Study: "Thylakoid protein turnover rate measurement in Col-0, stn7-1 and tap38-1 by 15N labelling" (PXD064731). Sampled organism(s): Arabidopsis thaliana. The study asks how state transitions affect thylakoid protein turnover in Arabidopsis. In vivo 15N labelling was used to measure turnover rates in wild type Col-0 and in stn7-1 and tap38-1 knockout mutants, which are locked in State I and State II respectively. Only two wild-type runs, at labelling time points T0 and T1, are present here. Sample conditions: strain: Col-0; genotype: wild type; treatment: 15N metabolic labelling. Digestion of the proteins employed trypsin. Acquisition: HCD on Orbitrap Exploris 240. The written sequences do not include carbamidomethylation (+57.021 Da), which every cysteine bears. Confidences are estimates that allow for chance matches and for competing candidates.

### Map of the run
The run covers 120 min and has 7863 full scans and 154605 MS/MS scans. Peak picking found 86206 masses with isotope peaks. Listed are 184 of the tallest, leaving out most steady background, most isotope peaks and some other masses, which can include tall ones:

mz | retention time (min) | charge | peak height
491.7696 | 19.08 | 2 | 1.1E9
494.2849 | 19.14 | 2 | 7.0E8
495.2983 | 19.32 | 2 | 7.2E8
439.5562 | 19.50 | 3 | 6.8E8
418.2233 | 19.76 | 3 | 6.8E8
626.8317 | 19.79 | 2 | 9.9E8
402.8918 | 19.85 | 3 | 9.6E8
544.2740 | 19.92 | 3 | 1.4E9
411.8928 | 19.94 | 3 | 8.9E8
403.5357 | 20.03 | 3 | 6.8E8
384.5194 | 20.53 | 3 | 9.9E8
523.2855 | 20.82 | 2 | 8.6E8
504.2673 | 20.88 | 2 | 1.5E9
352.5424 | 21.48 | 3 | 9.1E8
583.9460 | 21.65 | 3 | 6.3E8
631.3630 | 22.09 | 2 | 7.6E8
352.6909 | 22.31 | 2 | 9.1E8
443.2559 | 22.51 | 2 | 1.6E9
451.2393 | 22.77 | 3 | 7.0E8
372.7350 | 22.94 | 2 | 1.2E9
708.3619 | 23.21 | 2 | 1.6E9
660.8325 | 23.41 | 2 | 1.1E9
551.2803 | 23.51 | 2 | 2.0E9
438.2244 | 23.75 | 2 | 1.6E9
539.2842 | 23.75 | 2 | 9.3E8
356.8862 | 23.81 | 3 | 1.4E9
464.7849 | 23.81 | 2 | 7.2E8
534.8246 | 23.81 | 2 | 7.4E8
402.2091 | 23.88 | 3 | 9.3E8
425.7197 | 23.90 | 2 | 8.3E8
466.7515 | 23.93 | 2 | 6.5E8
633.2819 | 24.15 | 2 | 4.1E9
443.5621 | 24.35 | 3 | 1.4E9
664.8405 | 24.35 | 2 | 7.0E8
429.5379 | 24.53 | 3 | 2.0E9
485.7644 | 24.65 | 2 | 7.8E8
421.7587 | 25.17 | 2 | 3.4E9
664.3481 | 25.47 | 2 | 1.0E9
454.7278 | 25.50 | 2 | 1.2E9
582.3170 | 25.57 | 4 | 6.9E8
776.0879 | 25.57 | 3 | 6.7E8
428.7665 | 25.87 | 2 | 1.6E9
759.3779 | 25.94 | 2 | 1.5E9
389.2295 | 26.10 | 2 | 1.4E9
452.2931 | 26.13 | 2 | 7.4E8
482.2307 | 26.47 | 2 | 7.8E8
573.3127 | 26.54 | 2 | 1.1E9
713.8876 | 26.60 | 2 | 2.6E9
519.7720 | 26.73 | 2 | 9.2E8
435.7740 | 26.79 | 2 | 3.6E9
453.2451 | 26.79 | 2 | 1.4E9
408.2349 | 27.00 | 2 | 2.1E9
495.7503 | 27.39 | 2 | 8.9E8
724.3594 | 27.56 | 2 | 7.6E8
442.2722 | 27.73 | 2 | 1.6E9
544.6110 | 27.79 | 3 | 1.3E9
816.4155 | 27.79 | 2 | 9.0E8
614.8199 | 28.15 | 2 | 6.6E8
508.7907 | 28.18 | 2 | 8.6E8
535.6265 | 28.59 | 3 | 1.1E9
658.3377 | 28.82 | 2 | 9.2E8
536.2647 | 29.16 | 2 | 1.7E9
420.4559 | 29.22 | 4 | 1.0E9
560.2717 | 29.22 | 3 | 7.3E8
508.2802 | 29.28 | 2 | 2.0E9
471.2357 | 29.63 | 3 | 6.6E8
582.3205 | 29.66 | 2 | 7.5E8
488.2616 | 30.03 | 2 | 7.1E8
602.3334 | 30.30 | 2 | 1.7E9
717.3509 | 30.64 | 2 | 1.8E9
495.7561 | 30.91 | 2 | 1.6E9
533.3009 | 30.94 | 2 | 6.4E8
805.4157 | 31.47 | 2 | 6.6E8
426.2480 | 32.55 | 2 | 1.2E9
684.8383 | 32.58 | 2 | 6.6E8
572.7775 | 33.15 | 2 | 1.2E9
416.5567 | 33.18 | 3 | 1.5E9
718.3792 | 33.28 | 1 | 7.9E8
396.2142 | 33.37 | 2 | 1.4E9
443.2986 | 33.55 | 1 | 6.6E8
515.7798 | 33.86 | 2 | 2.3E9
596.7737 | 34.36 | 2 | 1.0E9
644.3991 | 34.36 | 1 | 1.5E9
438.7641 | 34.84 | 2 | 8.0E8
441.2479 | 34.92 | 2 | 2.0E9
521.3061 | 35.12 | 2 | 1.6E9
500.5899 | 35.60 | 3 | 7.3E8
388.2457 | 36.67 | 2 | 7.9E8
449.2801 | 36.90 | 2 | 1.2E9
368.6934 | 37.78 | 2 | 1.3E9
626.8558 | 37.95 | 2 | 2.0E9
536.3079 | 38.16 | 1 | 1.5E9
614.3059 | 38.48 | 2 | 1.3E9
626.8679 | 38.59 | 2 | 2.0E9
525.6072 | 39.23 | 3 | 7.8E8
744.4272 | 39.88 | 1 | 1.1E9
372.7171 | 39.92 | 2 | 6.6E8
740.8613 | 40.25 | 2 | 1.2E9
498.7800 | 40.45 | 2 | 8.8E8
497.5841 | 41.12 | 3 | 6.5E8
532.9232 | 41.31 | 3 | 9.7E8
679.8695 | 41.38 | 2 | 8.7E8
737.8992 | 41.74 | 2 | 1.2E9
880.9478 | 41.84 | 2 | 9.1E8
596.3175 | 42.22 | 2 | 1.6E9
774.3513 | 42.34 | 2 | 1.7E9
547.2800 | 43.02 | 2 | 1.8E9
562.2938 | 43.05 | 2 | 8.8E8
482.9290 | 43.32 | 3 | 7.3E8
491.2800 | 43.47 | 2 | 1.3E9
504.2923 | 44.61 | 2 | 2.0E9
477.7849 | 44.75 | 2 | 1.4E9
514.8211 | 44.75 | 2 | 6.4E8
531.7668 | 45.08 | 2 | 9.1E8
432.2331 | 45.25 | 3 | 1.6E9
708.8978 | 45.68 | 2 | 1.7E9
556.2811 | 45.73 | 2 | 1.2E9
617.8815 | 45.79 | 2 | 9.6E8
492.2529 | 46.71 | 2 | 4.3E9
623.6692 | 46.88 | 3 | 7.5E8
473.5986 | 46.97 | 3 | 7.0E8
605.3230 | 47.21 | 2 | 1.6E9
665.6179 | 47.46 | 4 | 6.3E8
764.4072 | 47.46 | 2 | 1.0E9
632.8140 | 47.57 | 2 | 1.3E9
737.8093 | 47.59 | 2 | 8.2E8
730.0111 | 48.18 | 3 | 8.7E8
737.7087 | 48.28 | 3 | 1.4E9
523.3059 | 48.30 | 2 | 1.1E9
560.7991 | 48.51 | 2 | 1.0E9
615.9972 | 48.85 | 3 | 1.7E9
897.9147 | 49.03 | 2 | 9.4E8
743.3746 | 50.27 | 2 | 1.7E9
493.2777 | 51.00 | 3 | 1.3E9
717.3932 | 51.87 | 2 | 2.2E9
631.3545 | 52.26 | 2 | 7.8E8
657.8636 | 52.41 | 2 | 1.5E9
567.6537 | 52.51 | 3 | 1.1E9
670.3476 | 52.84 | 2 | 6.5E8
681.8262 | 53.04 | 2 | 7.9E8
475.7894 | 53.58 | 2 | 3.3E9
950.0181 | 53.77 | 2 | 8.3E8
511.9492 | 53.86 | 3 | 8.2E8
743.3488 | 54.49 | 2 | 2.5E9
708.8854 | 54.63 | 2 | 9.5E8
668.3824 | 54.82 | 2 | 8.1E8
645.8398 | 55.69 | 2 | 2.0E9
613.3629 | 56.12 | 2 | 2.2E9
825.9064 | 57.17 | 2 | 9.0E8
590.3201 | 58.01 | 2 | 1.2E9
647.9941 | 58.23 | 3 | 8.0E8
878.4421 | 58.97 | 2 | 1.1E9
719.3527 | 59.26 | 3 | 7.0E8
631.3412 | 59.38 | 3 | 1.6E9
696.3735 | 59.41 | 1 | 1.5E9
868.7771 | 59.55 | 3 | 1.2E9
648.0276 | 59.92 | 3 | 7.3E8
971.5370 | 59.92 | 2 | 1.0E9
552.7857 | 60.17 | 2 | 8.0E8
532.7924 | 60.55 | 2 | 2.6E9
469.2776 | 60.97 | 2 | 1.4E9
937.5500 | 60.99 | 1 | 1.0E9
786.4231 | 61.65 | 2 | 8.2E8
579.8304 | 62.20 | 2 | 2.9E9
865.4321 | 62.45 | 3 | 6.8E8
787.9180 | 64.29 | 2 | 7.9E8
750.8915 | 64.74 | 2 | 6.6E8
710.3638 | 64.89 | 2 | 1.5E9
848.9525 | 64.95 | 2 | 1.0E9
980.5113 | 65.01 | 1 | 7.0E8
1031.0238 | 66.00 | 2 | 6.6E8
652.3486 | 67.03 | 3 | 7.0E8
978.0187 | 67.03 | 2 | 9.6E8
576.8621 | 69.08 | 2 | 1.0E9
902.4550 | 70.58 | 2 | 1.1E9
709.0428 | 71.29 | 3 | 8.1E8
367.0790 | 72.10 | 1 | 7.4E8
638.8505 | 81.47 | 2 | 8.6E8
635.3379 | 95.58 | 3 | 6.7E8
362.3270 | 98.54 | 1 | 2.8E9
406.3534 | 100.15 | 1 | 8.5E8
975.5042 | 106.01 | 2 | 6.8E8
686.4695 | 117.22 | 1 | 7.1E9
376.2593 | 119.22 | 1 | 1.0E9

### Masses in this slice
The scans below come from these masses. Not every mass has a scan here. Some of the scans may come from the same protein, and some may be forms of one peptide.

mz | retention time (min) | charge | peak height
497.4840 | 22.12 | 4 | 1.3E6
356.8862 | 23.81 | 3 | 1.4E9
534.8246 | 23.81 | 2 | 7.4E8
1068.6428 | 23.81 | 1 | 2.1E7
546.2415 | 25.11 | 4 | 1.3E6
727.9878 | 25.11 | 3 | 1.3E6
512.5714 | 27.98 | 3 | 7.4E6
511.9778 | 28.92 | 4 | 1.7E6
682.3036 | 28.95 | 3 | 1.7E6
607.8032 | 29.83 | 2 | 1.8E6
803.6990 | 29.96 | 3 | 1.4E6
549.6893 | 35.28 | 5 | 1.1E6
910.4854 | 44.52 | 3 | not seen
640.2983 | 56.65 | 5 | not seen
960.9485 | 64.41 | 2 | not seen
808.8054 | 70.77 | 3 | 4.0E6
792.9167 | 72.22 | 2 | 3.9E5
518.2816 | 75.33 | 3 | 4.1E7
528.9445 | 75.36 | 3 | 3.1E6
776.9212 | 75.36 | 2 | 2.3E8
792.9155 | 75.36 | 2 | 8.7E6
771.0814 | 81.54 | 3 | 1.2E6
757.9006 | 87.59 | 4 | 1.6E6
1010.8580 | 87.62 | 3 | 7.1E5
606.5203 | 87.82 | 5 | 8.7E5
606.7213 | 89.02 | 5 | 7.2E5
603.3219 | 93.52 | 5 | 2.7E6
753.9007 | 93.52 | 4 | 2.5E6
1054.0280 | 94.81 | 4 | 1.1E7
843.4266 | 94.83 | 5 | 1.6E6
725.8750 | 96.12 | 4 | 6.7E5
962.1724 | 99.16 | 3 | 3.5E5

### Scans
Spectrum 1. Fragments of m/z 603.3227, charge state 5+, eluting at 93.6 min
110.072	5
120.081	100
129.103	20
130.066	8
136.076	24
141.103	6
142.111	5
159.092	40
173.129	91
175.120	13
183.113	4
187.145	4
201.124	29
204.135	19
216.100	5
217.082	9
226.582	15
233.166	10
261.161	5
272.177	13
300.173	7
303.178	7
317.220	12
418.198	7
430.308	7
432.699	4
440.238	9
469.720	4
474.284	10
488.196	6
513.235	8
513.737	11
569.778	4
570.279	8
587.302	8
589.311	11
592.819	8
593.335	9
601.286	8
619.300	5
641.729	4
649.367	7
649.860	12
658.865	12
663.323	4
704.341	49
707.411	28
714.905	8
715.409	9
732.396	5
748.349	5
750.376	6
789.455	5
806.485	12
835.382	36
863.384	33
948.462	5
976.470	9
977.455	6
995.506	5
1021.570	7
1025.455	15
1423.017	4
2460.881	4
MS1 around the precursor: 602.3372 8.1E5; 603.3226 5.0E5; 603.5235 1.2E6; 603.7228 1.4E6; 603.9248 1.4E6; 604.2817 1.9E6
Identified fragments:
- 120.081: imm F
- 159.092: imm W
- 136.076: imm Y
- 1025.455: y9
- 175.120: y1
- 715.409: b13(2+)+i
- 440.238: y4
- 587.302: y5
- 714.905: b13(2+)
- 570.279: y5-NH3
- 592.819: b11-H2O(2+)
- 513.235: y9(2+)
- 303.178: y3
- 750.376: y6
- 110.072: imm H
- 432.699: y7-NH3(2+)
- 569.778: y10(2+)
- 469.720: y8(2+)
Peptide candidates:
  KVFSAHFGQLSIIFLWLSGMYFHGAR, 0.90
From: Photosystem I P700 chlorophyll a apoprotein A1 (psaA, P56766)
Looks chimeric with: DEKDLFDIMDDWLR (3+), giving y3 474.284, y4 589.311, b5 601.286, y5 704.341, b6 748.349, y6 835.382, b7 863.384, y7 948.462, b8 976.470

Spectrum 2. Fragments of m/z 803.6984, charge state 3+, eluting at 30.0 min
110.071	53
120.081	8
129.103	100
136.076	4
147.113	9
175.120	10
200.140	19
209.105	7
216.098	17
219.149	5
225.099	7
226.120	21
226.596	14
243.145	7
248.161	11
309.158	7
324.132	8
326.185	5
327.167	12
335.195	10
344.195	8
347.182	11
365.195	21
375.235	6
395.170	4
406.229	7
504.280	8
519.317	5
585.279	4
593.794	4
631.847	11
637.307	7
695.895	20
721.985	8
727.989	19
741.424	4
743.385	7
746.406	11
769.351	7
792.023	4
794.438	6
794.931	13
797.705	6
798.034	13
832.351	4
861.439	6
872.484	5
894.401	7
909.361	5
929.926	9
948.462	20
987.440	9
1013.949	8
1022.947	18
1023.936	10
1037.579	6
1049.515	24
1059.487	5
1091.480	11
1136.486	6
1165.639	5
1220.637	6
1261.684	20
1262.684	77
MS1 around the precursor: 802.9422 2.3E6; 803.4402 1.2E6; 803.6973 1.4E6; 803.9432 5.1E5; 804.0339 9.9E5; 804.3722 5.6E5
Identified fragments:
- 110.071: imm H
- 1049.515: y9
- 365.195: b3
- 948.462: y8
- 727.989: y19(3+)
- 200.140: a2
- 1022.947: y18(2+)
- 798.034: prec-NH3(3+)
- 1091.480: y19(2+)
- 347.182: b3-H2O
- 746.406: y6
- 175.120: y1
- 987.440: y17(2+)
- 929.926: y16(2+)
- 120.081: imm F
- 1013.949: y18-H2O(2+)
- 504.280: y4
- 324.132: int(HAD)
- 894.401: y15(2+)
- 637.307: y11(2+)
- 797.705: prec-H2O(3+)
- 861.439: y7
- 375.235: y3
- 1136.486: b10
- 395.170: int(HADA)
- 593.794: y10(2+)
- 832.351: b15(2+)
- 585.279: y10-NH3(2+)
Peptide candidates:
  NLHADAHDFDSHTSDLEEISR, 0.99
From: Photosystem I P700 chlorophyll a apoprotein A1 (psaA, P56766)

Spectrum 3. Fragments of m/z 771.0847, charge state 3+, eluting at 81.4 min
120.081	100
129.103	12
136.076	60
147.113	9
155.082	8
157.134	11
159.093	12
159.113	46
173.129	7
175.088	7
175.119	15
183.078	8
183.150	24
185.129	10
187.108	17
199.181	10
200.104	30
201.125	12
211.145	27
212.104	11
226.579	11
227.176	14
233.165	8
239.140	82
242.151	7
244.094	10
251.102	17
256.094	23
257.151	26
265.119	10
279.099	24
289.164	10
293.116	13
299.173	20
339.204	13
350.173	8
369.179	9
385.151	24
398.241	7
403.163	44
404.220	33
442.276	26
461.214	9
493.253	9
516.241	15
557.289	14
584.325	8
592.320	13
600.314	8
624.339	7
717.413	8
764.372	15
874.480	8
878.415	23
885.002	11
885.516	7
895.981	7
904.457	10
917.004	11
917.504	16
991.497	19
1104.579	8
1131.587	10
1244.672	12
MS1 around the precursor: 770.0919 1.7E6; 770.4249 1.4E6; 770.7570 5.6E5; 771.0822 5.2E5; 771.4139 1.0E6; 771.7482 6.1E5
Identified fragments:
- 120.081: imm F
- 200.104: b2
- 878.415: y9
- 299.173: b3
- 991.497: y10
- 764.372: y8
- 175.119: y1
- 592.320: y6
- 159.093: imm W
- 493.253: y5
- 584.325: b5
- 183.078: b2-NH3
- 1104.579: y11
- 624.339: int(PIVGQE)
- 398.241: b4
Peptide candidates:
  AQVVWPIVGQEILNGDVGGGFR, 0.99
From: Photosystem I P700 chlorophyll a apoprotein A1 (psaA, P56766)

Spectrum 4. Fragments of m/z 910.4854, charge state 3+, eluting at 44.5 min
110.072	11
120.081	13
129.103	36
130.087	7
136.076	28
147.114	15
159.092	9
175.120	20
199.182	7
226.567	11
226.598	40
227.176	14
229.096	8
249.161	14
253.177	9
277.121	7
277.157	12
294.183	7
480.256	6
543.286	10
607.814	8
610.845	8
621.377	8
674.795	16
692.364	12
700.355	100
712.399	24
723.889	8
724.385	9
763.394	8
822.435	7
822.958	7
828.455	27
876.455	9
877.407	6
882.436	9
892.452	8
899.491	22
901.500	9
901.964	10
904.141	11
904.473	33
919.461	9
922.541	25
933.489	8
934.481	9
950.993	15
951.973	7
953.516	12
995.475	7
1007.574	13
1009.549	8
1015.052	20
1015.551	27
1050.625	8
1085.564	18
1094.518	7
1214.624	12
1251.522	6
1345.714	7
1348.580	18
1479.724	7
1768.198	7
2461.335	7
Identified fragments:
- 700.355: y6
- 904.473: prec-NH3(3+)
- 828.455: y7
- 1015.551: b17(2+)+i
- 922.541: b8
- 712.399: b6
- 899.491: y8
- 175.120: y1
- 1015.052: b17(2+)
- 1085.564: y9
- 950.993: b16(2+)
- 227.176: b2
- 120.081: imm F
- 1214.624: y10
- 110.072: imm H
- 904.141: prec-H2O(3+)
- 543.286: y9(2+)
- 159.092: imm W
- 610.845: b11-H2O(2+)
- 607.814: y10(2+)
- 1050.625: b9
- 199.182: a2
- 951.973: y16-NH3(2+)
- 277.121: int(FE)
- 822.435: b14(2+)
Peptide candidates:
  ILVDRDPIKTSFEEWAKPGHFSR with an M+1 precursor, 0.90
From: Photosystem I P700 chlorophyll a apoprotein A1 (psaA, P56766)

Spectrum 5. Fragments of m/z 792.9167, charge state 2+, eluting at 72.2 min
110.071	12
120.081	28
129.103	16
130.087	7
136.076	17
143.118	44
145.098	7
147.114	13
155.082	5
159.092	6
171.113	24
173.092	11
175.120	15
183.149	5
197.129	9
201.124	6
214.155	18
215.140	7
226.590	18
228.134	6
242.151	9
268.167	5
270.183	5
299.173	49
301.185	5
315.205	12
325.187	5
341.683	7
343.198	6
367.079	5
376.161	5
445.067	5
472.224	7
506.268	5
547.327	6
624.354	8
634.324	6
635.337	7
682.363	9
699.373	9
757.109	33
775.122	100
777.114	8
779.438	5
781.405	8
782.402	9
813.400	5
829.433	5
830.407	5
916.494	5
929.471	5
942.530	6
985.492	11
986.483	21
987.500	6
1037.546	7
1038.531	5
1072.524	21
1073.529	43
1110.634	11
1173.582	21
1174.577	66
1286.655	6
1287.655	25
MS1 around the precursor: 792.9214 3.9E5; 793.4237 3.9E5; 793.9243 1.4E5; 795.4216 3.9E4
Identified fragments:
- 299.173: b3
- 143.118: a2
- 120.081: imm F
- 171.113: b2
- 1072.524: y8
- 1173.582: y9
- 175.120: y1
- 985.492: y7
- 781.405: y5
- 1286.655: y10
- 159.092: imm W
- 343.198: int(QIT)
- 506.268: y3
- 325.187: int(QIT-H2O)
- 376.161: y2-NH3
Peptide candidates:
  GIQITSGFFQIW(diox)R, 0.90
From: Photosystem I P700 chlorophyll a apoprotein A1 (psaA, P56766)

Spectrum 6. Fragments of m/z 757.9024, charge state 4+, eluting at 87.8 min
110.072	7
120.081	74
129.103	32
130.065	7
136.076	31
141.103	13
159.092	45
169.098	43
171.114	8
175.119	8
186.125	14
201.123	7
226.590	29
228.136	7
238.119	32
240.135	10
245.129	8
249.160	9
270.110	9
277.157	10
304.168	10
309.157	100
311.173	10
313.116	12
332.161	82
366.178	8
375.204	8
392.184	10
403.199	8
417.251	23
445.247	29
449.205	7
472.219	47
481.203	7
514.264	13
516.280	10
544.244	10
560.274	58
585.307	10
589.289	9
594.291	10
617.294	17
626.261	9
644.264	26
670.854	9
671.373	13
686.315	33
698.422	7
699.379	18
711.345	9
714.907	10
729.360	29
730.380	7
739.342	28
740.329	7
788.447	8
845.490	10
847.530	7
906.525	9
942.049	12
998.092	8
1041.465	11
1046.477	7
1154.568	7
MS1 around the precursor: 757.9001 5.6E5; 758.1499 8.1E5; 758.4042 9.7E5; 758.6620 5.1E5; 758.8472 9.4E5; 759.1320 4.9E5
Compared with scan 1, this peptide measures about 16.00 Da heavier. The peaks in common include scan 1's b13(2+) and y1. Shifted by that mass: that scan's y9 to 1041.465.
Identified fragments:
- 120.081: imm F
- 159.092: imm W
- 136.076: imm Y
- 445.247: b4-NH3
- 1041.465: y9
- 516.280: b5-NH3
- 714.907: b13(2+)
- 175.119: y1
- 788.447: b14(2+)
- 449.205: y7(2+)
- 110.072: imm H
Peptide candidates:
  KVFSAHFGQLSIIFLWLSGM(ox)YFHGAR, 0.60
  something else, 0.40
From: Photosystem I P700 chlorophyll a apoprotein A1 (psaA, P56766), if the peptide is right

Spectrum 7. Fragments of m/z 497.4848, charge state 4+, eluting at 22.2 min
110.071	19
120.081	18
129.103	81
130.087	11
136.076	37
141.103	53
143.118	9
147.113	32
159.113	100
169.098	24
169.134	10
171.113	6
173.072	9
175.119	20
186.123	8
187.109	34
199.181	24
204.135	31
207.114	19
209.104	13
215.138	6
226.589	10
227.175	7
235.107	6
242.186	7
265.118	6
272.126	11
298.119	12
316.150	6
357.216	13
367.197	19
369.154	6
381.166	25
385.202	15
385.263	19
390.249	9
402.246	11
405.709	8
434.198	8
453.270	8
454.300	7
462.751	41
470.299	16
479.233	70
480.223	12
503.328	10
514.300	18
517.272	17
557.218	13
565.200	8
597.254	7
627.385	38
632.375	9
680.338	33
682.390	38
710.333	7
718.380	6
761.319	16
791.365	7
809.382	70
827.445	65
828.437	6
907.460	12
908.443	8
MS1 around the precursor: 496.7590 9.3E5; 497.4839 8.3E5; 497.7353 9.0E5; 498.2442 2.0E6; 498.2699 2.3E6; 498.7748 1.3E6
Identified fragments:
- 129.103: y1-H2O
- 147.113: y1
- 110.071: imm H
- 120.081: imm F
- 557.218: b10(2+)
- 209.104: b2
- 130.087: y1-NH3
- 503.328: y4
- 390.249: y3
- 632.375: y5
Peptide candidates:
  AHDFDSHTSDLEEISRK, 0.90
From: Photosystem I P700 chlorophyll a apoprotein A1 (psaA, P56766)

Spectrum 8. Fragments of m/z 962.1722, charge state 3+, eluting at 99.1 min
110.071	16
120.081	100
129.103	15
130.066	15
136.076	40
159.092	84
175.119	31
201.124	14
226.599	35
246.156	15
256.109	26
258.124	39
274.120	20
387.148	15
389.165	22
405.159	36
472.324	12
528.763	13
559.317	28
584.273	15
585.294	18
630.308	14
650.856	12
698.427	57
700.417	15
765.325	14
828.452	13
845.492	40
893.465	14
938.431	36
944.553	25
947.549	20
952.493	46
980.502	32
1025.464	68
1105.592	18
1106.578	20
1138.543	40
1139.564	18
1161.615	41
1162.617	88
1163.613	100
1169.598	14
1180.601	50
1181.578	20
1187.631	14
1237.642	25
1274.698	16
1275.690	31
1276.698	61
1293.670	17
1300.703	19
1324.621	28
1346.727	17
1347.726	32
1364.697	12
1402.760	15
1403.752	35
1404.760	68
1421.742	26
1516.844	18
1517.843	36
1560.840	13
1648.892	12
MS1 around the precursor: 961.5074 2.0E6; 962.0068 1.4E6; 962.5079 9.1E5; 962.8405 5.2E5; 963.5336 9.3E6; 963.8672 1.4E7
Relative to scan 1, this peptide measures about 128.08 Da lighter. Shared peaks include scan 1's y1 and y9. Moved by the same mass, divided by the ion's charge: that scan's b13(2+) to 650.856 (b12(2+) here).
Identified fragments:
- 120.081: imm F
- 159.092: imm W
- 1025.464: y9
- 136.076: imm Y
- 1138.543: y10
- 938.431: y8
- 175.119: y1
- 1324.621: y11
- 1300.703: b12
- 110.071: imm H
- 246.156: y2
- 1169.598: b11-H2O
- 1187.631: b11
- 1560.840: b14
- 528.763: b10-H2O(2+)
- 650.856: b12(2+)
Peptide candidates:
  VFSAHFGQLSIIFLWLSGMYFHGAR, 0.90
From: Photosystem I P700 chlorophyll a apoprotein A1 (psaA, P56766)

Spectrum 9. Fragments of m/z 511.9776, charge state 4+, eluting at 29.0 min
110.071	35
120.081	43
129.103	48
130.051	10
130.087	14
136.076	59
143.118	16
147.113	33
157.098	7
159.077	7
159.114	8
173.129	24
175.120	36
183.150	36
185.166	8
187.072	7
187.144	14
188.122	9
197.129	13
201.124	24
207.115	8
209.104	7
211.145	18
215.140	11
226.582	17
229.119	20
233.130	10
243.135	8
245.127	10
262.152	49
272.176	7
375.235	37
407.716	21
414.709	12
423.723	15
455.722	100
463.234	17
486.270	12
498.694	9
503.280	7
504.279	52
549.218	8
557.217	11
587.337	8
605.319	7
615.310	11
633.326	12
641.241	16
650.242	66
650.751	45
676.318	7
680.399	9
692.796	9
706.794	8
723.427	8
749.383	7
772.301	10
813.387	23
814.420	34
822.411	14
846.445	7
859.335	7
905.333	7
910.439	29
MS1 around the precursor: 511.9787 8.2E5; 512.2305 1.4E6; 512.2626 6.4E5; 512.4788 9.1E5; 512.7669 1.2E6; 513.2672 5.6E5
Compared with scan 2, the neutral mass is about 364.19 Da lighter. Shared peaks include that scan's y1, y3 and y4. Shifted by that mass, divided by the ion's charge: that scan's b10 to 772.301 (b7 here), b15(2+) to 650.242 (b12(2+) here).
Identified fragments:
- 650.242: b12(2+)
- 504.279: y4
- 262.152: y2
- 120.081: imm F
- 375.235: y3
- 175.120: y1
- 110.071: imm H
- 641.241: b12-H2O(2+)
- 486.270: y4-H2O
- 633.326: y5
- 615.310: y5-H2O
- 245.127: y2-NH3
- 772.301: b7
- 188.122: y3(2+)
- 498.694: b9(2+)
- 706.794: b13(2+)
- 549.218: b10(2+)
- 187.072: b2
- 859.335: b8
- 159.077: a2
Peptide candidates:
  ADAHDFDSHTSDLEEISR, 0.99
From: Photosystem I P700 chlorophyll a apoprotein A1 (psaA, P56766)

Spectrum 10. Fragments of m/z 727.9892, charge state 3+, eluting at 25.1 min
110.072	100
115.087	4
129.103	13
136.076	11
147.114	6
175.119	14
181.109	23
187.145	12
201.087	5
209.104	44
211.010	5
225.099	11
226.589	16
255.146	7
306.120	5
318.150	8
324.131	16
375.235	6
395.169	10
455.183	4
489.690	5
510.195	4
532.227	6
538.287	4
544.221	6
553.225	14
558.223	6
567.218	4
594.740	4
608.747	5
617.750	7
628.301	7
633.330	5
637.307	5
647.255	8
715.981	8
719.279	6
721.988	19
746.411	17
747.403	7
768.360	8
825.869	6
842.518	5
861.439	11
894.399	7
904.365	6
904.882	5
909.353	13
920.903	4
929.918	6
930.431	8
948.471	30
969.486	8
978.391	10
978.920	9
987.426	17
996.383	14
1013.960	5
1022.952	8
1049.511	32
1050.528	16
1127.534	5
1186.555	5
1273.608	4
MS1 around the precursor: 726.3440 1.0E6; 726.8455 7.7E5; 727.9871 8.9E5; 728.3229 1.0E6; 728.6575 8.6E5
Against scan 9, this peptide measures about 137.06 Da heavier. Shared peaks include that scan's y1, y3 and y5. Moved by the same mass, divided by the ion's charge: that scan's b2 to 324.131 (b3 here), b7 to 909.353 (b8 here), b8 to 996.383 (b9 here), b9(2+) to 567.218 (b10(2+) here), b10(2+) to 617.750 (b11(2+) here).
Identified fragments:
- 110.072: imm H
- 209.104: b2
- 1049.511: y9
- 948.471: y8
- 181.109: a2
- 721.988: prec-H2O(3+)
- 746.411: y6
- 987.426: y17(2+)
- 324.131: b3
- 175.119: y1
- 996.383: b9
- 909.353: b8
- 225.099: int(SH)
- 861.439: y7
- 395.169: b4
- 978.920: y17-NH3(2+)
- 1022.952: y18(2+)
- 768.360: y13(2+)
- 647.255: b6
- 894.399: y15(2+)
- 628.301: y11-H2O(2+)
- 617.750: b11(2+)
- 375.235: y3
- 929.918: y16(2+)
- 825.869: y14(2+)
- 904.365: b16(2+)
- 532.227: b5
- 558.223: b10-H2O(2+)
- 637.307: y11(2+)
- 306.120: b3-H2O
- 633.330: y5
- 489.690: b9-H2O(2+)
- 1013.960: y18-H2O(2+)
- 608.747: b11-H2O(2+)
- 567.218: b10(2+)
- 455.183: b8(2+)
- 1273.608: y11
- 920.903: y16-H2O(2+)
Peptide candidates:
  HADAHDFDSHTSDLEEISR, 0.99
From: Photosystem I P700 chlorophyll a apoprotein A1 (psaA, P56766)

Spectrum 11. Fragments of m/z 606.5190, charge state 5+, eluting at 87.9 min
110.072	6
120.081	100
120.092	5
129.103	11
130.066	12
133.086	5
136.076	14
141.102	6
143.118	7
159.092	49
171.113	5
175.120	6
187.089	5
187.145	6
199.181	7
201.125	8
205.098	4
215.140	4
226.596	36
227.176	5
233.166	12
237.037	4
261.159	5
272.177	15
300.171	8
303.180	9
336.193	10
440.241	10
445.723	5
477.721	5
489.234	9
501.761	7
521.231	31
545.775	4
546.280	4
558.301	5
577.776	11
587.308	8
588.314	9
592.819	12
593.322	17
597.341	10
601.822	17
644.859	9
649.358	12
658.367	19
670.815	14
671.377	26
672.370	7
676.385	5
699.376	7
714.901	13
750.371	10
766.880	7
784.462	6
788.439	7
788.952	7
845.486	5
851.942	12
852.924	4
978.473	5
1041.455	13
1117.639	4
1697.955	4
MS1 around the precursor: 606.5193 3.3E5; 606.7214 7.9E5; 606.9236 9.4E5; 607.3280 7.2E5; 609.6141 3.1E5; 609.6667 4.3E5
Relative to scan 1, this peptide measures about 15.98 Da heavier. The peaks in common include that scan's b13(2+), y1, y3, y4, y5 and y6. Shifted by that mass, divided by the ion's charge: scan 1's y8(2+) to 477.721, y9 to 1041.455, y9(2+) to 521.231, y10(2+) to 577.776.
Identified fragments:
- 120.081: imm F
- 159.092: imm W
- 521.231: y9(2+)
- 658.367: b12(2+)
- 593.322: b11-H2O(2+)+i
- 601.822: b11(2+)
- 272.177: int(LW-CO)
- 136.076: imm Y
- 670.815: y11(2+)
- 714.901: b13(2+)
- 1041.455: y9
- 233.166: int(IF-CO)
- 649.358: b12-H2O(2+)
- 592.819: b11-H2O(2+)
- 577.776: y10(2+)
- 440.241: y4
- 750.371: y6
- 489.234: y9-CH4SO(2+)
- 303.180: y3
- 201.125: int(LS)
- 300.171: int(LW)
- 587.308: y5
- 501.761: b9(2+)
- 788.439: b14(2+)
- 199.181: int(II-CO)
- 110.072: imm H
- 175.120: y1
- 261.159: int(IF)
- 558.301: b10(2+)
- 477.721: y8(2+)
- 227.176: int(II)
- 546.280: y10-CH4SO(2+)+i
- 545.775: y10-CH4SO(2+)
- 205.098: int(FG)
Peptide candidates:
  KVFSAHFGQLSIIFLWLSGM(ox)YFHGAR, 0.99
From: Photosystem I P700 chlorophyll a apoprotein A1 (psaA, P56766)

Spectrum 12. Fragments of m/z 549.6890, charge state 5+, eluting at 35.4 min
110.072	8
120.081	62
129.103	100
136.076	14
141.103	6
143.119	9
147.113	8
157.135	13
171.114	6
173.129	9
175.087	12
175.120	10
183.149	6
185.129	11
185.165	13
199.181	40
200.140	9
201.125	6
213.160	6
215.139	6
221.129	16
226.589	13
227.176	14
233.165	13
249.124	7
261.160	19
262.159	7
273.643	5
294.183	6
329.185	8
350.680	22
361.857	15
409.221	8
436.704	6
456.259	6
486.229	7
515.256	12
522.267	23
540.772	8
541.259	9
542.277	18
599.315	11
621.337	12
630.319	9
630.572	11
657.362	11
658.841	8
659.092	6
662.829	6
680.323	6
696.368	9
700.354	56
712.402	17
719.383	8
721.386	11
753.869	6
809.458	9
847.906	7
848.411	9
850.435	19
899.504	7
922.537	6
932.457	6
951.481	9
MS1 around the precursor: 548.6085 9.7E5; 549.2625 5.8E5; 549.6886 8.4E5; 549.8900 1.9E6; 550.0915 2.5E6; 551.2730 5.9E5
Identified fragments:
- 120.081: imm F
- 700.354: y6
- 199.181: a2
- 350.680: y6(2+)
- 542.277: y9-H2O(2+)
- 712.402: b6
- 227.176: b2
- 175.120: y1
- 848.411: y14(2+)+i
- 809.458: b7
- 409.221: y3
- 110.072: imm H
- 847.906: y14(2+)
- 486.229: int(VDRD)
- 753.869: y12(2+)
- 922.537: b8
- 680.323: y11(2+)
- 273.643: y4(2+)
Peptide candidates:
  ILVDRDPIKTSFEEW(ox)AKPGHFSR, 0.70
  something else, 0.30
From: Photosystem I P700 chlorophyll a apoprotein A1 (psaA, P56766), if the peptide is right

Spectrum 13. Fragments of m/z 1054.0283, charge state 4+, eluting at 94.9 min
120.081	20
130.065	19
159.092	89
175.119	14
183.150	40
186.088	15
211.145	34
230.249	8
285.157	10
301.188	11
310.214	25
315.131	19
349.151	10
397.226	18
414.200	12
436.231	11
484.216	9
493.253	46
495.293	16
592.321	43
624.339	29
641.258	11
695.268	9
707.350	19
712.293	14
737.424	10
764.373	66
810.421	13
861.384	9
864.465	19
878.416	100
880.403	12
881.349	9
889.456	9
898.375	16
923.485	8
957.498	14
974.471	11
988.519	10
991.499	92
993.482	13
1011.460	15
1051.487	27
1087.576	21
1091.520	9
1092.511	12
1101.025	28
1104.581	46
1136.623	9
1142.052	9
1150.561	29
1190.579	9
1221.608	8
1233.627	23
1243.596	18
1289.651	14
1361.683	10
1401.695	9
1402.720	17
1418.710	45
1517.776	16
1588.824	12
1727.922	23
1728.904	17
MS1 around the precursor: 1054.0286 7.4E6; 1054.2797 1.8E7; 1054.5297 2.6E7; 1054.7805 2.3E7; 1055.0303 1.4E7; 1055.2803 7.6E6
Relative to scan 3, the neutral mass is about 1901.85 Da heavier. Recurring here: scan 3's y1, y5, y6, y8, y9, y10 and y11.
Identified fragments:
- 878.416: y9
- 991.499: y10
- 159.092: imm W
- 764.373: y8
- 493.253: y5
- 1104.581: y11
- 1418.710: y14
- 592.321: y6
- 183.150: int(PI-CO)
- 211.145: int(PI)
- 1150.561: b21(2+)
- 624.339: int(PIVGQE)
- 1101.025: b20(2+)
- 1051.487: b19(2+)
- 310.214: int(PIV)
- 1233.627: y12
- 1727.922: y17
- 120.081: imm F
- 315.131: int(GQE)
- 864.465: y17(2+)
- 707.350: y7
- 1243.596: b22(2+)
- 397.226: int(WPI)
- 898.375: b7
- 495.293: int(PIVGQ)
- 1517.776: y15
- 186.088: int(GQ)
- 1011.460: b8
- 957.498: y18(2+)
- 175.119: y1
- 712.293: b6
- 414.200: int(VGQE)
- 1092.511: b20-NH3(2+)
- 436.231: y4
- 641.258: b5
- 974.471: y10-NH3
- 285.157: int(VGQ)
- 349.151: b3
- 1361.683: y13
- 1142.052: b21-NH3(2+)
- 881.349: b7-NH3
- 695.268: b6-NH3
- 861.384: y9-NH3
Peptide candidates:
  FSNYEAWLSDPTHIGPSAQVVWPIVGQEILNGDVGGGFR, 0.99
From: Photosystem I P700 chlorophyll a apoprotein A1 (psaA, P56766)

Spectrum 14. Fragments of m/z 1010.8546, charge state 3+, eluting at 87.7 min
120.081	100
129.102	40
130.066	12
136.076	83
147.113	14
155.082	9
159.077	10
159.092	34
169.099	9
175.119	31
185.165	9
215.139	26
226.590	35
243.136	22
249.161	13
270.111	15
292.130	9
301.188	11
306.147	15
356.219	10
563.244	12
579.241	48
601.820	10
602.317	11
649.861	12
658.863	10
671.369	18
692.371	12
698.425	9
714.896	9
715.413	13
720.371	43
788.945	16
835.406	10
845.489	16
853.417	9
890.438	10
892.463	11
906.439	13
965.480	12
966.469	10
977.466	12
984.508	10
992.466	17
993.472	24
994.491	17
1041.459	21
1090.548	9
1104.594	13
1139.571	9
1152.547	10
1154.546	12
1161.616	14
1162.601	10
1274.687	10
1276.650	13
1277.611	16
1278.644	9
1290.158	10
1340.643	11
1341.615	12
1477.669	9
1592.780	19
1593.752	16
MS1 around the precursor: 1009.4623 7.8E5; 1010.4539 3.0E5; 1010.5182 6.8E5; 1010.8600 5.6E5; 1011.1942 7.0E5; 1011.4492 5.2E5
Identified fragments:
- 120.081: imm F
- 136.076: imm Y
- 159.092: imm W
- 175.119: y1
- 1041.459: y9
- 845.489: b15(2+)
- 788.945: b14(2+)
- 306.147: int(FSA)
- 715.413: b13(2+)
- 1154.546: y10
- 977.466: y9-CH4SO
- 649.861: b12-H2O(2+)
- 1340.643: y11
- 602.317: b11(2+)
- 890.438: y8-CH4SO
- 658.863: b12(2+)
- 1090.548: y10-CH4SO
Peptide candidates:
  KVFSAHFGQ(deam)LSIIFLWLSGM(ox)YFHGAR with an M+1 precursor, 0.60
  KVFSAHFGQLSIIFLWLSGM(ox)YFHGAR with an M+2 precursor, 0.25
  something else, 0.15
From: Photosystem I P700 chlorophyll a apoprotein A1 (psaA, P56766)

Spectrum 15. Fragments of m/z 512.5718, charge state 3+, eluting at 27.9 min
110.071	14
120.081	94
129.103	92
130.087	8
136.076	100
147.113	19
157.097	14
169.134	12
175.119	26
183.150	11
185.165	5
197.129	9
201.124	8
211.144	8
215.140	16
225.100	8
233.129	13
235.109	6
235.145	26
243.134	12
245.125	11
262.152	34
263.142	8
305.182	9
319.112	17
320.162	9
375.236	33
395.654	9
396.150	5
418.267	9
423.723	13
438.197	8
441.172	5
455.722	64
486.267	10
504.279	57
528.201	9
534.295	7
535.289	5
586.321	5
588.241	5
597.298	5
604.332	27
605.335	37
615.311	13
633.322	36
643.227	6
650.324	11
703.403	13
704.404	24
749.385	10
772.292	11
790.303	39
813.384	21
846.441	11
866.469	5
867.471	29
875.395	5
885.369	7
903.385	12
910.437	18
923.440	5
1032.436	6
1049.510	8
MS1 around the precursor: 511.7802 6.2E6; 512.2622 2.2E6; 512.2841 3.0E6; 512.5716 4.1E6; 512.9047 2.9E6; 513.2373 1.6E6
Against scan 9, the neutral mass is about 509.19 Da lighter. The peaks in common include that scan's y1, y2, y3, y4 and y5. Shifted by that mass, divided by the ion's charge: that scan's b12(2+) to 395.654 (b7(2+) here).
Identified fragments:
- 120.081: imm F
- 504.279: y4
- 790.303: b7
- 633.322: y5
- 262.152: y2
- 375.236: y3
- 175.119: y1
- 110.071: imm H
- 615.311: y5-H2O
- 903.385: b8
- 772.292: b7-H2O
- 245.125: y2-NH3
- 486.267: y4-H2O
- 395.654: b7(2+)
- 1049.510: y9
- 885.369: b8-H2O
- 235.109: a2
- 1032.436: b9
- 441.172: int(DSHT)
- 588.241: b5
- 875.395: a8
Peptide candidates:
  FDSHTSDLEEISR, 0.99
From: Photosystem I P700 chlorophyll a apoprotein A1 (psaA, P56766)

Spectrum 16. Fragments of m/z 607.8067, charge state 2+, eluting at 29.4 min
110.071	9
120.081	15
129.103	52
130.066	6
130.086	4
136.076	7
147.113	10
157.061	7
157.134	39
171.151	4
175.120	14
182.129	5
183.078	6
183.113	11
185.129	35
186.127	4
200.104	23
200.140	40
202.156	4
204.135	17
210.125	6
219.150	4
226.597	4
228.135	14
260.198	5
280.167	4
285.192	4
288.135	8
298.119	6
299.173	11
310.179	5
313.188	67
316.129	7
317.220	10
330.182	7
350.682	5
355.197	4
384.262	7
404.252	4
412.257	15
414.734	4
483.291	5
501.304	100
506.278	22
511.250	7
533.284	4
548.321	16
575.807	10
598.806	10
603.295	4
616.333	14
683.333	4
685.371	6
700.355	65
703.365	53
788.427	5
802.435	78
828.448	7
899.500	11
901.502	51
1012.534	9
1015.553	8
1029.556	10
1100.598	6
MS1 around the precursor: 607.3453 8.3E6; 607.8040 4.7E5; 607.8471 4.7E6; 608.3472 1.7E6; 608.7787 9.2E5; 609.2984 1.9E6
Identified fragments:
- 700.355: y6
- 120.081: imm F
- 175.120: y1
- 899.500: y8
- 598.806: prec-H2O(2+)
- 110.071: imm H
- 288.135: a2
- 828.448: y7
- 316.129: b2
- 298.119: b2-H2O
- 350.682: y6(2+)
- 603.295: y5
- 683.333: y6-NH3
- 414.734: y7(2+)
Peptide candidates:
  EWAKPGHFSR, 0.99
From: Photosystem I P700 chlorophyll a apoprotein A1 (psaA, P56766)

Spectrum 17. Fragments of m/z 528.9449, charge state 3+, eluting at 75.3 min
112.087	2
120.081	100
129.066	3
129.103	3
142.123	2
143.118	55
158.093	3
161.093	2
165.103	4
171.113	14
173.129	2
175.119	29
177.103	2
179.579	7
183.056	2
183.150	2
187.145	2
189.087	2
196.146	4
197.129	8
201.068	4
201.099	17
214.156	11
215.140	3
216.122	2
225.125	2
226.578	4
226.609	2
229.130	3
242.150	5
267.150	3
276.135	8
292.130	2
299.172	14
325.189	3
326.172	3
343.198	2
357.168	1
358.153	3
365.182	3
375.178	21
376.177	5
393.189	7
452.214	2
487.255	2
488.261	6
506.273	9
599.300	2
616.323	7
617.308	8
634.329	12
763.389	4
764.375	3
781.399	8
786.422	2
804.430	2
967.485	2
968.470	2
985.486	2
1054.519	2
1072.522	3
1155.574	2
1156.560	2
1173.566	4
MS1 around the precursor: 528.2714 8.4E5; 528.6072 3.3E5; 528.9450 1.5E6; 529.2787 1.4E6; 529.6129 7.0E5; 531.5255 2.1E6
The same neutral mass as scan 5, in a different charge state, but 3 min later. Recurring here: scan 5's b2, b3, y1, y3, y5, y7, y8 and y9.
Identified fragments:
- 120.081: imm F
- 143.118: a2
- 175.119: y1
- 375.178: y2-H2O
- 171.113: b2
- 299.172: b3
- 634.329: y4
- 214.156: int(IQ-CO)
- 506.273: y3
- 276.135: int(FQ)
- 197.129: int(IT-H2O)
- 781.399: y5
- 617.308: y4-NH3
- 616.323: y4-H2O
- 393.189: y2
- 488.261: y3-H2O
- 242.150: int(IQ)
- 1173.566: y9
- 1072.522: y8
- 215.140: int(IT)
- 158.093: y1-NH3
- 764.375: y5-NH3
- 325.189: int(QIT-H2O)
- 187.145: int(IT-CO)
- 292.130: int(SGF)
- 1054.519: y8-H2O
- 189.087: int(TS)
- 161.093: int(TS-CO)
- 112.087: imm R-NH3
- 985.486: y7
- 804.430: b8
- 786.422: b8-H2O
- 343.198: int(QIT)
- 968.470: y7-NH3
Peptide candidates:
  GIQITSGFFQIW(diox)R, 0.90
From: Photosystem I P700 chlorophyll a apoprotein A1 (psaA, P56766)

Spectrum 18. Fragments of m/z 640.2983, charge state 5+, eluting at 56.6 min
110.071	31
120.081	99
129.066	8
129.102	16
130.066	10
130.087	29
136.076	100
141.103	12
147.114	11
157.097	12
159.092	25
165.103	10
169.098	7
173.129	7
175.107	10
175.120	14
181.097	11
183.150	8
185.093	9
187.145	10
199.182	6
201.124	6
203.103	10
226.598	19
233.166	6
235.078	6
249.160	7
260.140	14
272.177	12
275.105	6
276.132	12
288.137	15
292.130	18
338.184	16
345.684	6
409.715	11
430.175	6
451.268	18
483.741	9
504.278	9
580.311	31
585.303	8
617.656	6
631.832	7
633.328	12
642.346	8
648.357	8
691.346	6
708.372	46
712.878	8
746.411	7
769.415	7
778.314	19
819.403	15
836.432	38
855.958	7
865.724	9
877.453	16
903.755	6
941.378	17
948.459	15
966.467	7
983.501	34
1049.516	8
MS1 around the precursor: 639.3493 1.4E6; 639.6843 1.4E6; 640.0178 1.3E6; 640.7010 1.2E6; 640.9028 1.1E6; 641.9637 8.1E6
Against scan 2, the neutral mass is about 788.38 Da heavier. Shared peaks include scan 2's y1, y4, y6, y8 and y9.
Identified fragments:
- 120.081: imm F
- 110.071: imm H
- 159.092: imm W
- 948.459: y8
- 175.120: y1
- 633.328: y5
- 175.107: a2
- 203.103: b2
- 185.093: b2-H2O
- 504.278: y4
- 865.724: y22(3+)
- 1049.516: y9
- 585.303: b5-H2O
- 746.411: y6
Peptide candidates:
  TTTWIWNLHADAHDFDSHTSDLEEISR, 0.90
From: Photosystem I P700 chlorophyll a apoprotein A1 (psaA, P56766)

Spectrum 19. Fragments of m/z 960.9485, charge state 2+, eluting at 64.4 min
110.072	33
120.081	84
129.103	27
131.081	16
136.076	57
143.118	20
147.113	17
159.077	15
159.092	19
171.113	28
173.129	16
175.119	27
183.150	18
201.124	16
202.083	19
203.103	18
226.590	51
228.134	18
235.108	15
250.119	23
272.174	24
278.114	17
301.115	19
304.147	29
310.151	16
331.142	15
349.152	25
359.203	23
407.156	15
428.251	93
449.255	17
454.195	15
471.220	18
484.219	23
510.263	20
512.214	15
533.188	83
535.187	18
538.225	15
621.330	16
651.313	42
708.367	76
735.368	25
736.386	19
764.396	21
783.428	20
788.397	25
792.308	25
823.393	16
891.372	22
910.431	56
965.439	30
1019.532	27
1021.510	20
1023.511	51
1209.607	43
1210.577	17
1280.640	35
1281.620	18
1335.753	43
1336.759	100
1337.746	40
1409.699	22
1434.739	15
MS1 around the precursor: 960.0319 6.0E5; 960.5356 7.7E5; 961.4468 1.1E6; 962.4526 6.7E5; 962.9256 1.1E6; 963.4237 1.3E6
Identified fragments:
- 120.081: imm F
- 708.367: y7
- 136.076: imm Y
- 910.431: y9
- 1023.511: y10
- 1280.640: y12
- 110.072: imm H
- 349.152: b3
- 484.219: a4
- 510.263: y5
- 159.092: imm W
- 203.103: y2
- 823.393: y8
- 331.142: b3-H2O
- 235.108: b2
- 512.214: b4
- 407.156: int(NYE)
Peptide candidates:
  FSNYEAWLSDPTHIGPS, 0.99
From: Photosystem I P700 chlorophyll a apoprotein A1 (psaA, P56766)

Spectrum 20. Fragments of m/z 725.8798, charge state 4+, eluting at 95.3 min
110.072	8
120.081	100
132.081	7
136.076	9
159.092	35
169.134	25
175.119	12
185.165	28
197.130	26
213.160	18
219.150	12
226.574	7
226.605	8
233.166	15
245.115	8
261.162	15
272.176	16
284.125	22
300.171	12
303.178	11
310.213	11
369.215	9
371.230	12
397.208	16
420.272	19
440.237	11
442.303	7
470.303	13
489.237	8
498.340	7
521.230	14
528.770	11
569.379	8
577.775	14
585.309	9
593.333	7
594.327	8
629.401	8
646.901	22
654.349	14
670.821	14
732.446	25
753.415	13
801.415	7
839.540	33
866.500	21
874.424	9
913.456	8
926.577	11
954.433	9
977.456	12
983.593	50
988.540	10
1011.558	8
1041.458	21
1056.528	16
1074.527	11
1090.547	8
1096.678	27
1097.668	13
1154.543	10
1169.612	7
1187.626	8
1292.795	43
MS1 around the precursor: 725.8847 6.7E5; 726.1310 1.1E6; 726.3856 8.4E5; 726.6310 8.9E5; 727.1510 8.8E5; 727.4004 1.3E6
Against scan 8, this peptide measures about 16.00 Da heavier. Recurring here: scan 8's b11 and y1. Moved by the same mass: that scan's y8 to 954.433, y9 to 1041.458, y10 to 1154.543.
Identified fragments:
- 120.081: imm F
- 159.092: imm W
- 1041.458: y9
- 1056.528: b10-H2O
- 670.821: y11(2+)
- 521.230: y9(2+)
- 577.775: y10(2+)
- 977.456: y9-CH4SO
- 219.150: a2
- 175.119: y1
- 440.237: y4
- 1074.527: b10
- 303.178: y3
- 528.770: b10-H2O(2+)
- 1154.543: y10
- 136.076: imm Y
- 874.424: b8
- 954.433: y8
- 585.309: b11-H2O(2+)
- 1187.626: b11
- 489.237: y9-CH4SO(2+)
- 110.072: imm H
- 1090.547: y10-CH4SO
- 1169.612: b11-H2O
Peptide candidates:
  VFSAHFGQLSIIFLWLSGM(ox)YFHGAR, 0.90
From: Photosystem I P700 chlorophyll a apoprotein A1 (psaA, P56766)

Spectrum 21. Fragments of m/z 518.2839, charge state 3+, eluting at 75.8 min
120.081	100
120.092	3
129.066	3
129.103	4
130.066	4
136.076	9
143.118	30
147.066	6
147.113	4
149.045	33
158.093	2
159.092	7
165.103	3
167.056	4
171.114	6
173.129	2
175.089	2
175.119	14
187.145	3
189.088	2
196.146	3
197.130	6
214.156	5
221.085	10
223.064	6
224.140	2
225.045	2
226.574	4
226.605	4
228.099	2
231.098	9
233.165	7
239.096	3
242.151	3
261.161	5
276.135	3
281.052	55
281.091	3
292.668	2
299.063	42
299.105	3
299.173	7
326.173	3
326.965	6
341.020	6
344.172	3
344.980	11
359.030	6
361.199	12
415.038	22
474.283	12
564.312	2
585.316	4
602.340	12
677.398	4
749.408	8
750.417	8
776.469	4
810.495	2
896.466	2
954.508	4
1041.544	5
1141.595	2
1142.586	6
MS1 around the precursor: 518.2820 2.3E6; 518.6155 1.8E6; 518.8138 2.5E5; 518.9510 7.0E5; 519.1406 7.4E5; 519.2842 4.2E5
Relative to scan 17, this peptide measures about 31.98 Da lighter. The peaks in common include scan 17's b2, b3 and y1. Moved by the same mass: that scan's y2 to 361.199, y3 to 474.283, y4 to 602.340, y5 to 749.408, y9 to 1141.595.
Identified fragments:
- 120.081: imm F
- 143.118: a2
- 175.119: y1
- 361.199: y2
- 602.340: y4
- 474.283: y3
- 749.408: y5
- 159.092: imm W
- 299.173: b3
- 171.114: b2
- 585.316: y4-NH3
- 344.172: y2-NH3
- 1141.595: y9
- 158.093: y1-NH3
- 896.466: y6
Peptide candidates:
  GIQITSGFFQIWR, 0.99
From: Photosystem I P700 chlorophyll a apoprotein A1 (psaA, P56766)

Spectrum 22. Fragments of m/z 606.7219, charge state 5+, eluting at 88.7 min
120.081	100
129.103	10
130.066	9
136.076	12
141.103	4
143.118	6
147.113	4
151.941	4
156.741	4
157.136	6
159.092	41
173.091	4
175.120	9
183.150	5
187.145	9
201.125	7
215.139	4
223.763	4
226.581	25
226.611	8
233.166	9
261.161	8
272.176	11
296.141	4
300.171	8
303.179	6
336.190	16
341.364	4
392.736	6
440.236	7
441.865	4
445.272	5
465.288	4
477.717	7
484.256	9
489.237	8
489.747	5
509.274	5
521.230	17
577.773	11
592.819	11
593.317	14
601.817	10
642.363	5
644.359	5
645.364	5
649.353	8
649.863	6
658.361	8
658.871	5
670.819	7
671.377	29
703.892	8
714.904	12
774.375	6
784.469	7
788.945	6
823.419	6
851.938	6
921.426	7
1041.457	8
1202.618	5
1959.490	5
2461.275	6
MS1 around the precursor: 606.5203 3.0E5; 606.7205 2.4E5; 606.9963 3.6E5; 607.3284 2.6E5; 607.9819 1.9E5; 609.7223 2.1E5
Identified fragments:
- 120.081: imm F
- 159.092: imm W
- 521.230: y9(2+)
- 593.317: b11-H2O(2+)+i
- 714.904: b13(2+)
- 136.076: imm Y
- 577.773: y10(2+)
- 592.819: b11-H2O(2+)
- 272.176: int(LW-CO)
- 601.817: b11(2+)
- 175.120: y1
- 233.166: int(IF-CO)
- 261.161: int(IF)
- 300.171: int(LW)
- 1041.457: y9
- 658.361: b12(2+)
- 649.353: b12-H2O(2+)
- 477.717: y8(2+)
- 440.236: y4
- 670.819: y11(2+)
- 201.125: int(LS)
- 303.179: y3
- 1202.618: b11
Peptide candidates:
  KVFSAHFGQLSIIFLWLSGM(ox)YFHGAR with an M+1 precursor, 0.90
From: Photosystem I P700 chlorophyll a apoprotein A1 (psaA, P56766)

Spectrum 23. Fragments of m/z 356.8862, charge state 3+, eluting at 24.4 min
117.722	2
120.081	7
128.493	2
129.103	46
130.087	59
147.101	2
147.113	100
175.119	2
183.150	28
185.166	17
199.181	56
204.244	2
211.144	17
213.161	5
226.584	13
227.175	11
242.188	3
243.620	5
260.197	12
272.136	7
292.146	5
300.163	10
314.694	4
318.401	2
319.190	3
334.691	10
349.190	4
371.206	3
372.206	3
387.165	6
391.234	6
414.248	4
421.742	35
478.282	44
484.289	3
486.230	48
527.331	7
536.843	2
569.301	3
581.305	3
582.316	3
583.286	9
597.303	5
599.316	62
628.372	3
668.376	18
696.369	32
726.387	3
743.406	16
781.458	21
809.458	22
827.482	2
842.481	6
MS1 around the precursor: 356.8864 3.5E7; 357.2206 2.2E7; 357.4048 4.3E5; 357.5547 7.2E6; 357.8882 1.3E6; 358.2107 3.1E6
Identified fragments:
- 147.113: y1
- 130.087: y1-NH3
- 199.181: a2
- 486.230: int(VDRD)
- 129.103: y1-H2O
- 478.282: y8(2+)
- 421.742: y7(2+)
- 183.150: int(PI-CO)
- 809.458: b7
- 781.458: a7
- 211.144: int(PI)
- 185.166: int(LV-CO)
- 743.406: y6
- 260.197: y2
- 227.175: b2
- 272.136: int(DR)
- 387.165: int(DRD)
- 842.481: y7
- 213.161: int(LV)
- 314.694: y5(2+)
- 372.206: y6(2+)
- 484.289: int(LVDR)
- 726.387: y6-NH3
- 628.372: y5
- 319.190: y8(3+)
- 371.206: int(VDR)
- 242.188: y2-H2O
Peptide candidates:
  ILVDRDPIK, 0.99
From: Photosystem I P700 chlorophyll a apoprotein A1 (psaA, P56766)

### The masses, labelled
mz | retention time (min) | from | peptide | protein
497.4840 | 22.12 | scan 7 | AHDFDSHTSDLEEISRK | psaA
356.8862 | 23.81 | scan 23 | ILVDRDPIK | psaA
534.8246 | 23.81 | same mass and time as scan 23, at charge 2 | ILVDRDPIK | psaA
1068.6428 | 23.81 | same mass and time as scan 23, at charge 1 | ILVDRDPIK | psaA
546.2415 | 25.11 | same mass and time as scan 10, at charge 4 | HADAHDFDSHTSDLEEISR | psaA
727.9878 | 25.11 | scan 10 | HADAHDFDSHTSDLEEISR | psaA
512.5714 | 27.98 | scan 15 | FDSHTSDLEEISR | psaA
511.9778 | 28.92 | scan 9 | ADAHDFDSHTSDLEEISR | psaA
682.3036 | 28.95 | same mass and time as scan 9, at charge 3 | ADAHDFDSHTSDLEEISR | psaA
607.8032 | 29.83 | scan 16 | EWAKPGHFSR | psaA
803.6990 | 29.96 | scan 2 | NLHADAHDFDSHTSDLEEISR | psaA
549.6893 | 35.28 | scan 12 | ILVDRDPIKTSFEEW(ox)AKPGHFSR (uncertain) | psaA, if the peptide is right
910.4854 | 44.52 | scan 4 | ILVDRDPIKTSFEEWAKPGHFSR with an M+1 precursor | psaA
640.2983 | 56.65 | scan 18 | TTTWIWNLHADAHDFDSHTSDLEEISR | psaA
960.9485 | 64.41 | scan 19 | FSNYEAWLSDPTHIGPS | psaA
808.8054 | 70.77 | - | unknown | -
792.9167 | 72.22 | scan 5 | GIQITSGFFQIW(diox)R | psaA
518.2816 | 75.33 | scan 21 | GIQITSGFFQIWR | psaA
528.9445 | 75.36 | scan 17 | GIQITSGFFQIW(diox)R | psaA
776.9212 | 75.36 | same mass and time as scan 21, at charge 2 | GIQITSGFFQIWR | psaA
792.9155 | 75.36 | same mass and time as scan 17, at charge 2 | GIQITSGFFQIW(diox)R | psaA
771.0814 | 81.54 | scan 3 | AQVVWPIVGQEILNGDVGGGFR | psaA
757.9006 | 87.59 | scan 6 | KVFSAHFGQLSIIFLWLSGM(ox)YFHGAR (uncertain) | psaA, if the peptide is right
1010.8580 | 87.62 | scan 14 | KVFSAHFGQ(deam)LSIIFLWLSGM(ox)YFHGAR with an M+1 precursor (uncertain) | psaA
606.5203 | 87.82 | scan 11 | KVFSAHFGQLSIIFLWLSGM(ox)YFHGAR | psaA
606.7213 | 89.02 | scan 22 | KVFSAHFGQLSIIFLWLSGM(ox)YFHGAR with an M+1 precursor | psaA
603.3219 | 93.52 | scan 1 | KVFSAHFGQLSIIFLWLSGMYFHGAR | psaA
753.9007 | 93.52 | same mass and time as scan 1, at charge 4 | KVFSAHFGQLSIIFLWLSGMYFHGAR | psaA
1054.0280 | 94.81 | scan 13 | FSNYEAWLSDPTHIGPSAQVVWPIVGQEILNGDVGGGFR | psaA
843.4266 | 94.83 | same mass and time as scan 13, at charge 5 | FSNYEAWLSDPTHIGPSAQVVWPIVGQEILNGDVGGGFR | psaA
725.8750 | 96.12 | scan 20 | VFSAHFGQLSIIFLWLSGM(ox)YFHGAR | psaA
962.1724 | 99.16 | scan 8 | VFSAHFGQLSIIFLWLSGMYFHGAR | psaA

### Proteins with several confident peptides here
- Scans 1, 2, 3, 4, 5, 7, 8, 9, 10, 11, 13, 14, 15, 16, 17, 18, 19, 20, 21, 22 and 23: 15 peptides of Photosystem I P700 chlorophyll a apoprotein A1 (psaA, P56766). These scans cover residues 12-34 and 42-146 of its 750 residues. Scans 6 and 12 may belong here too.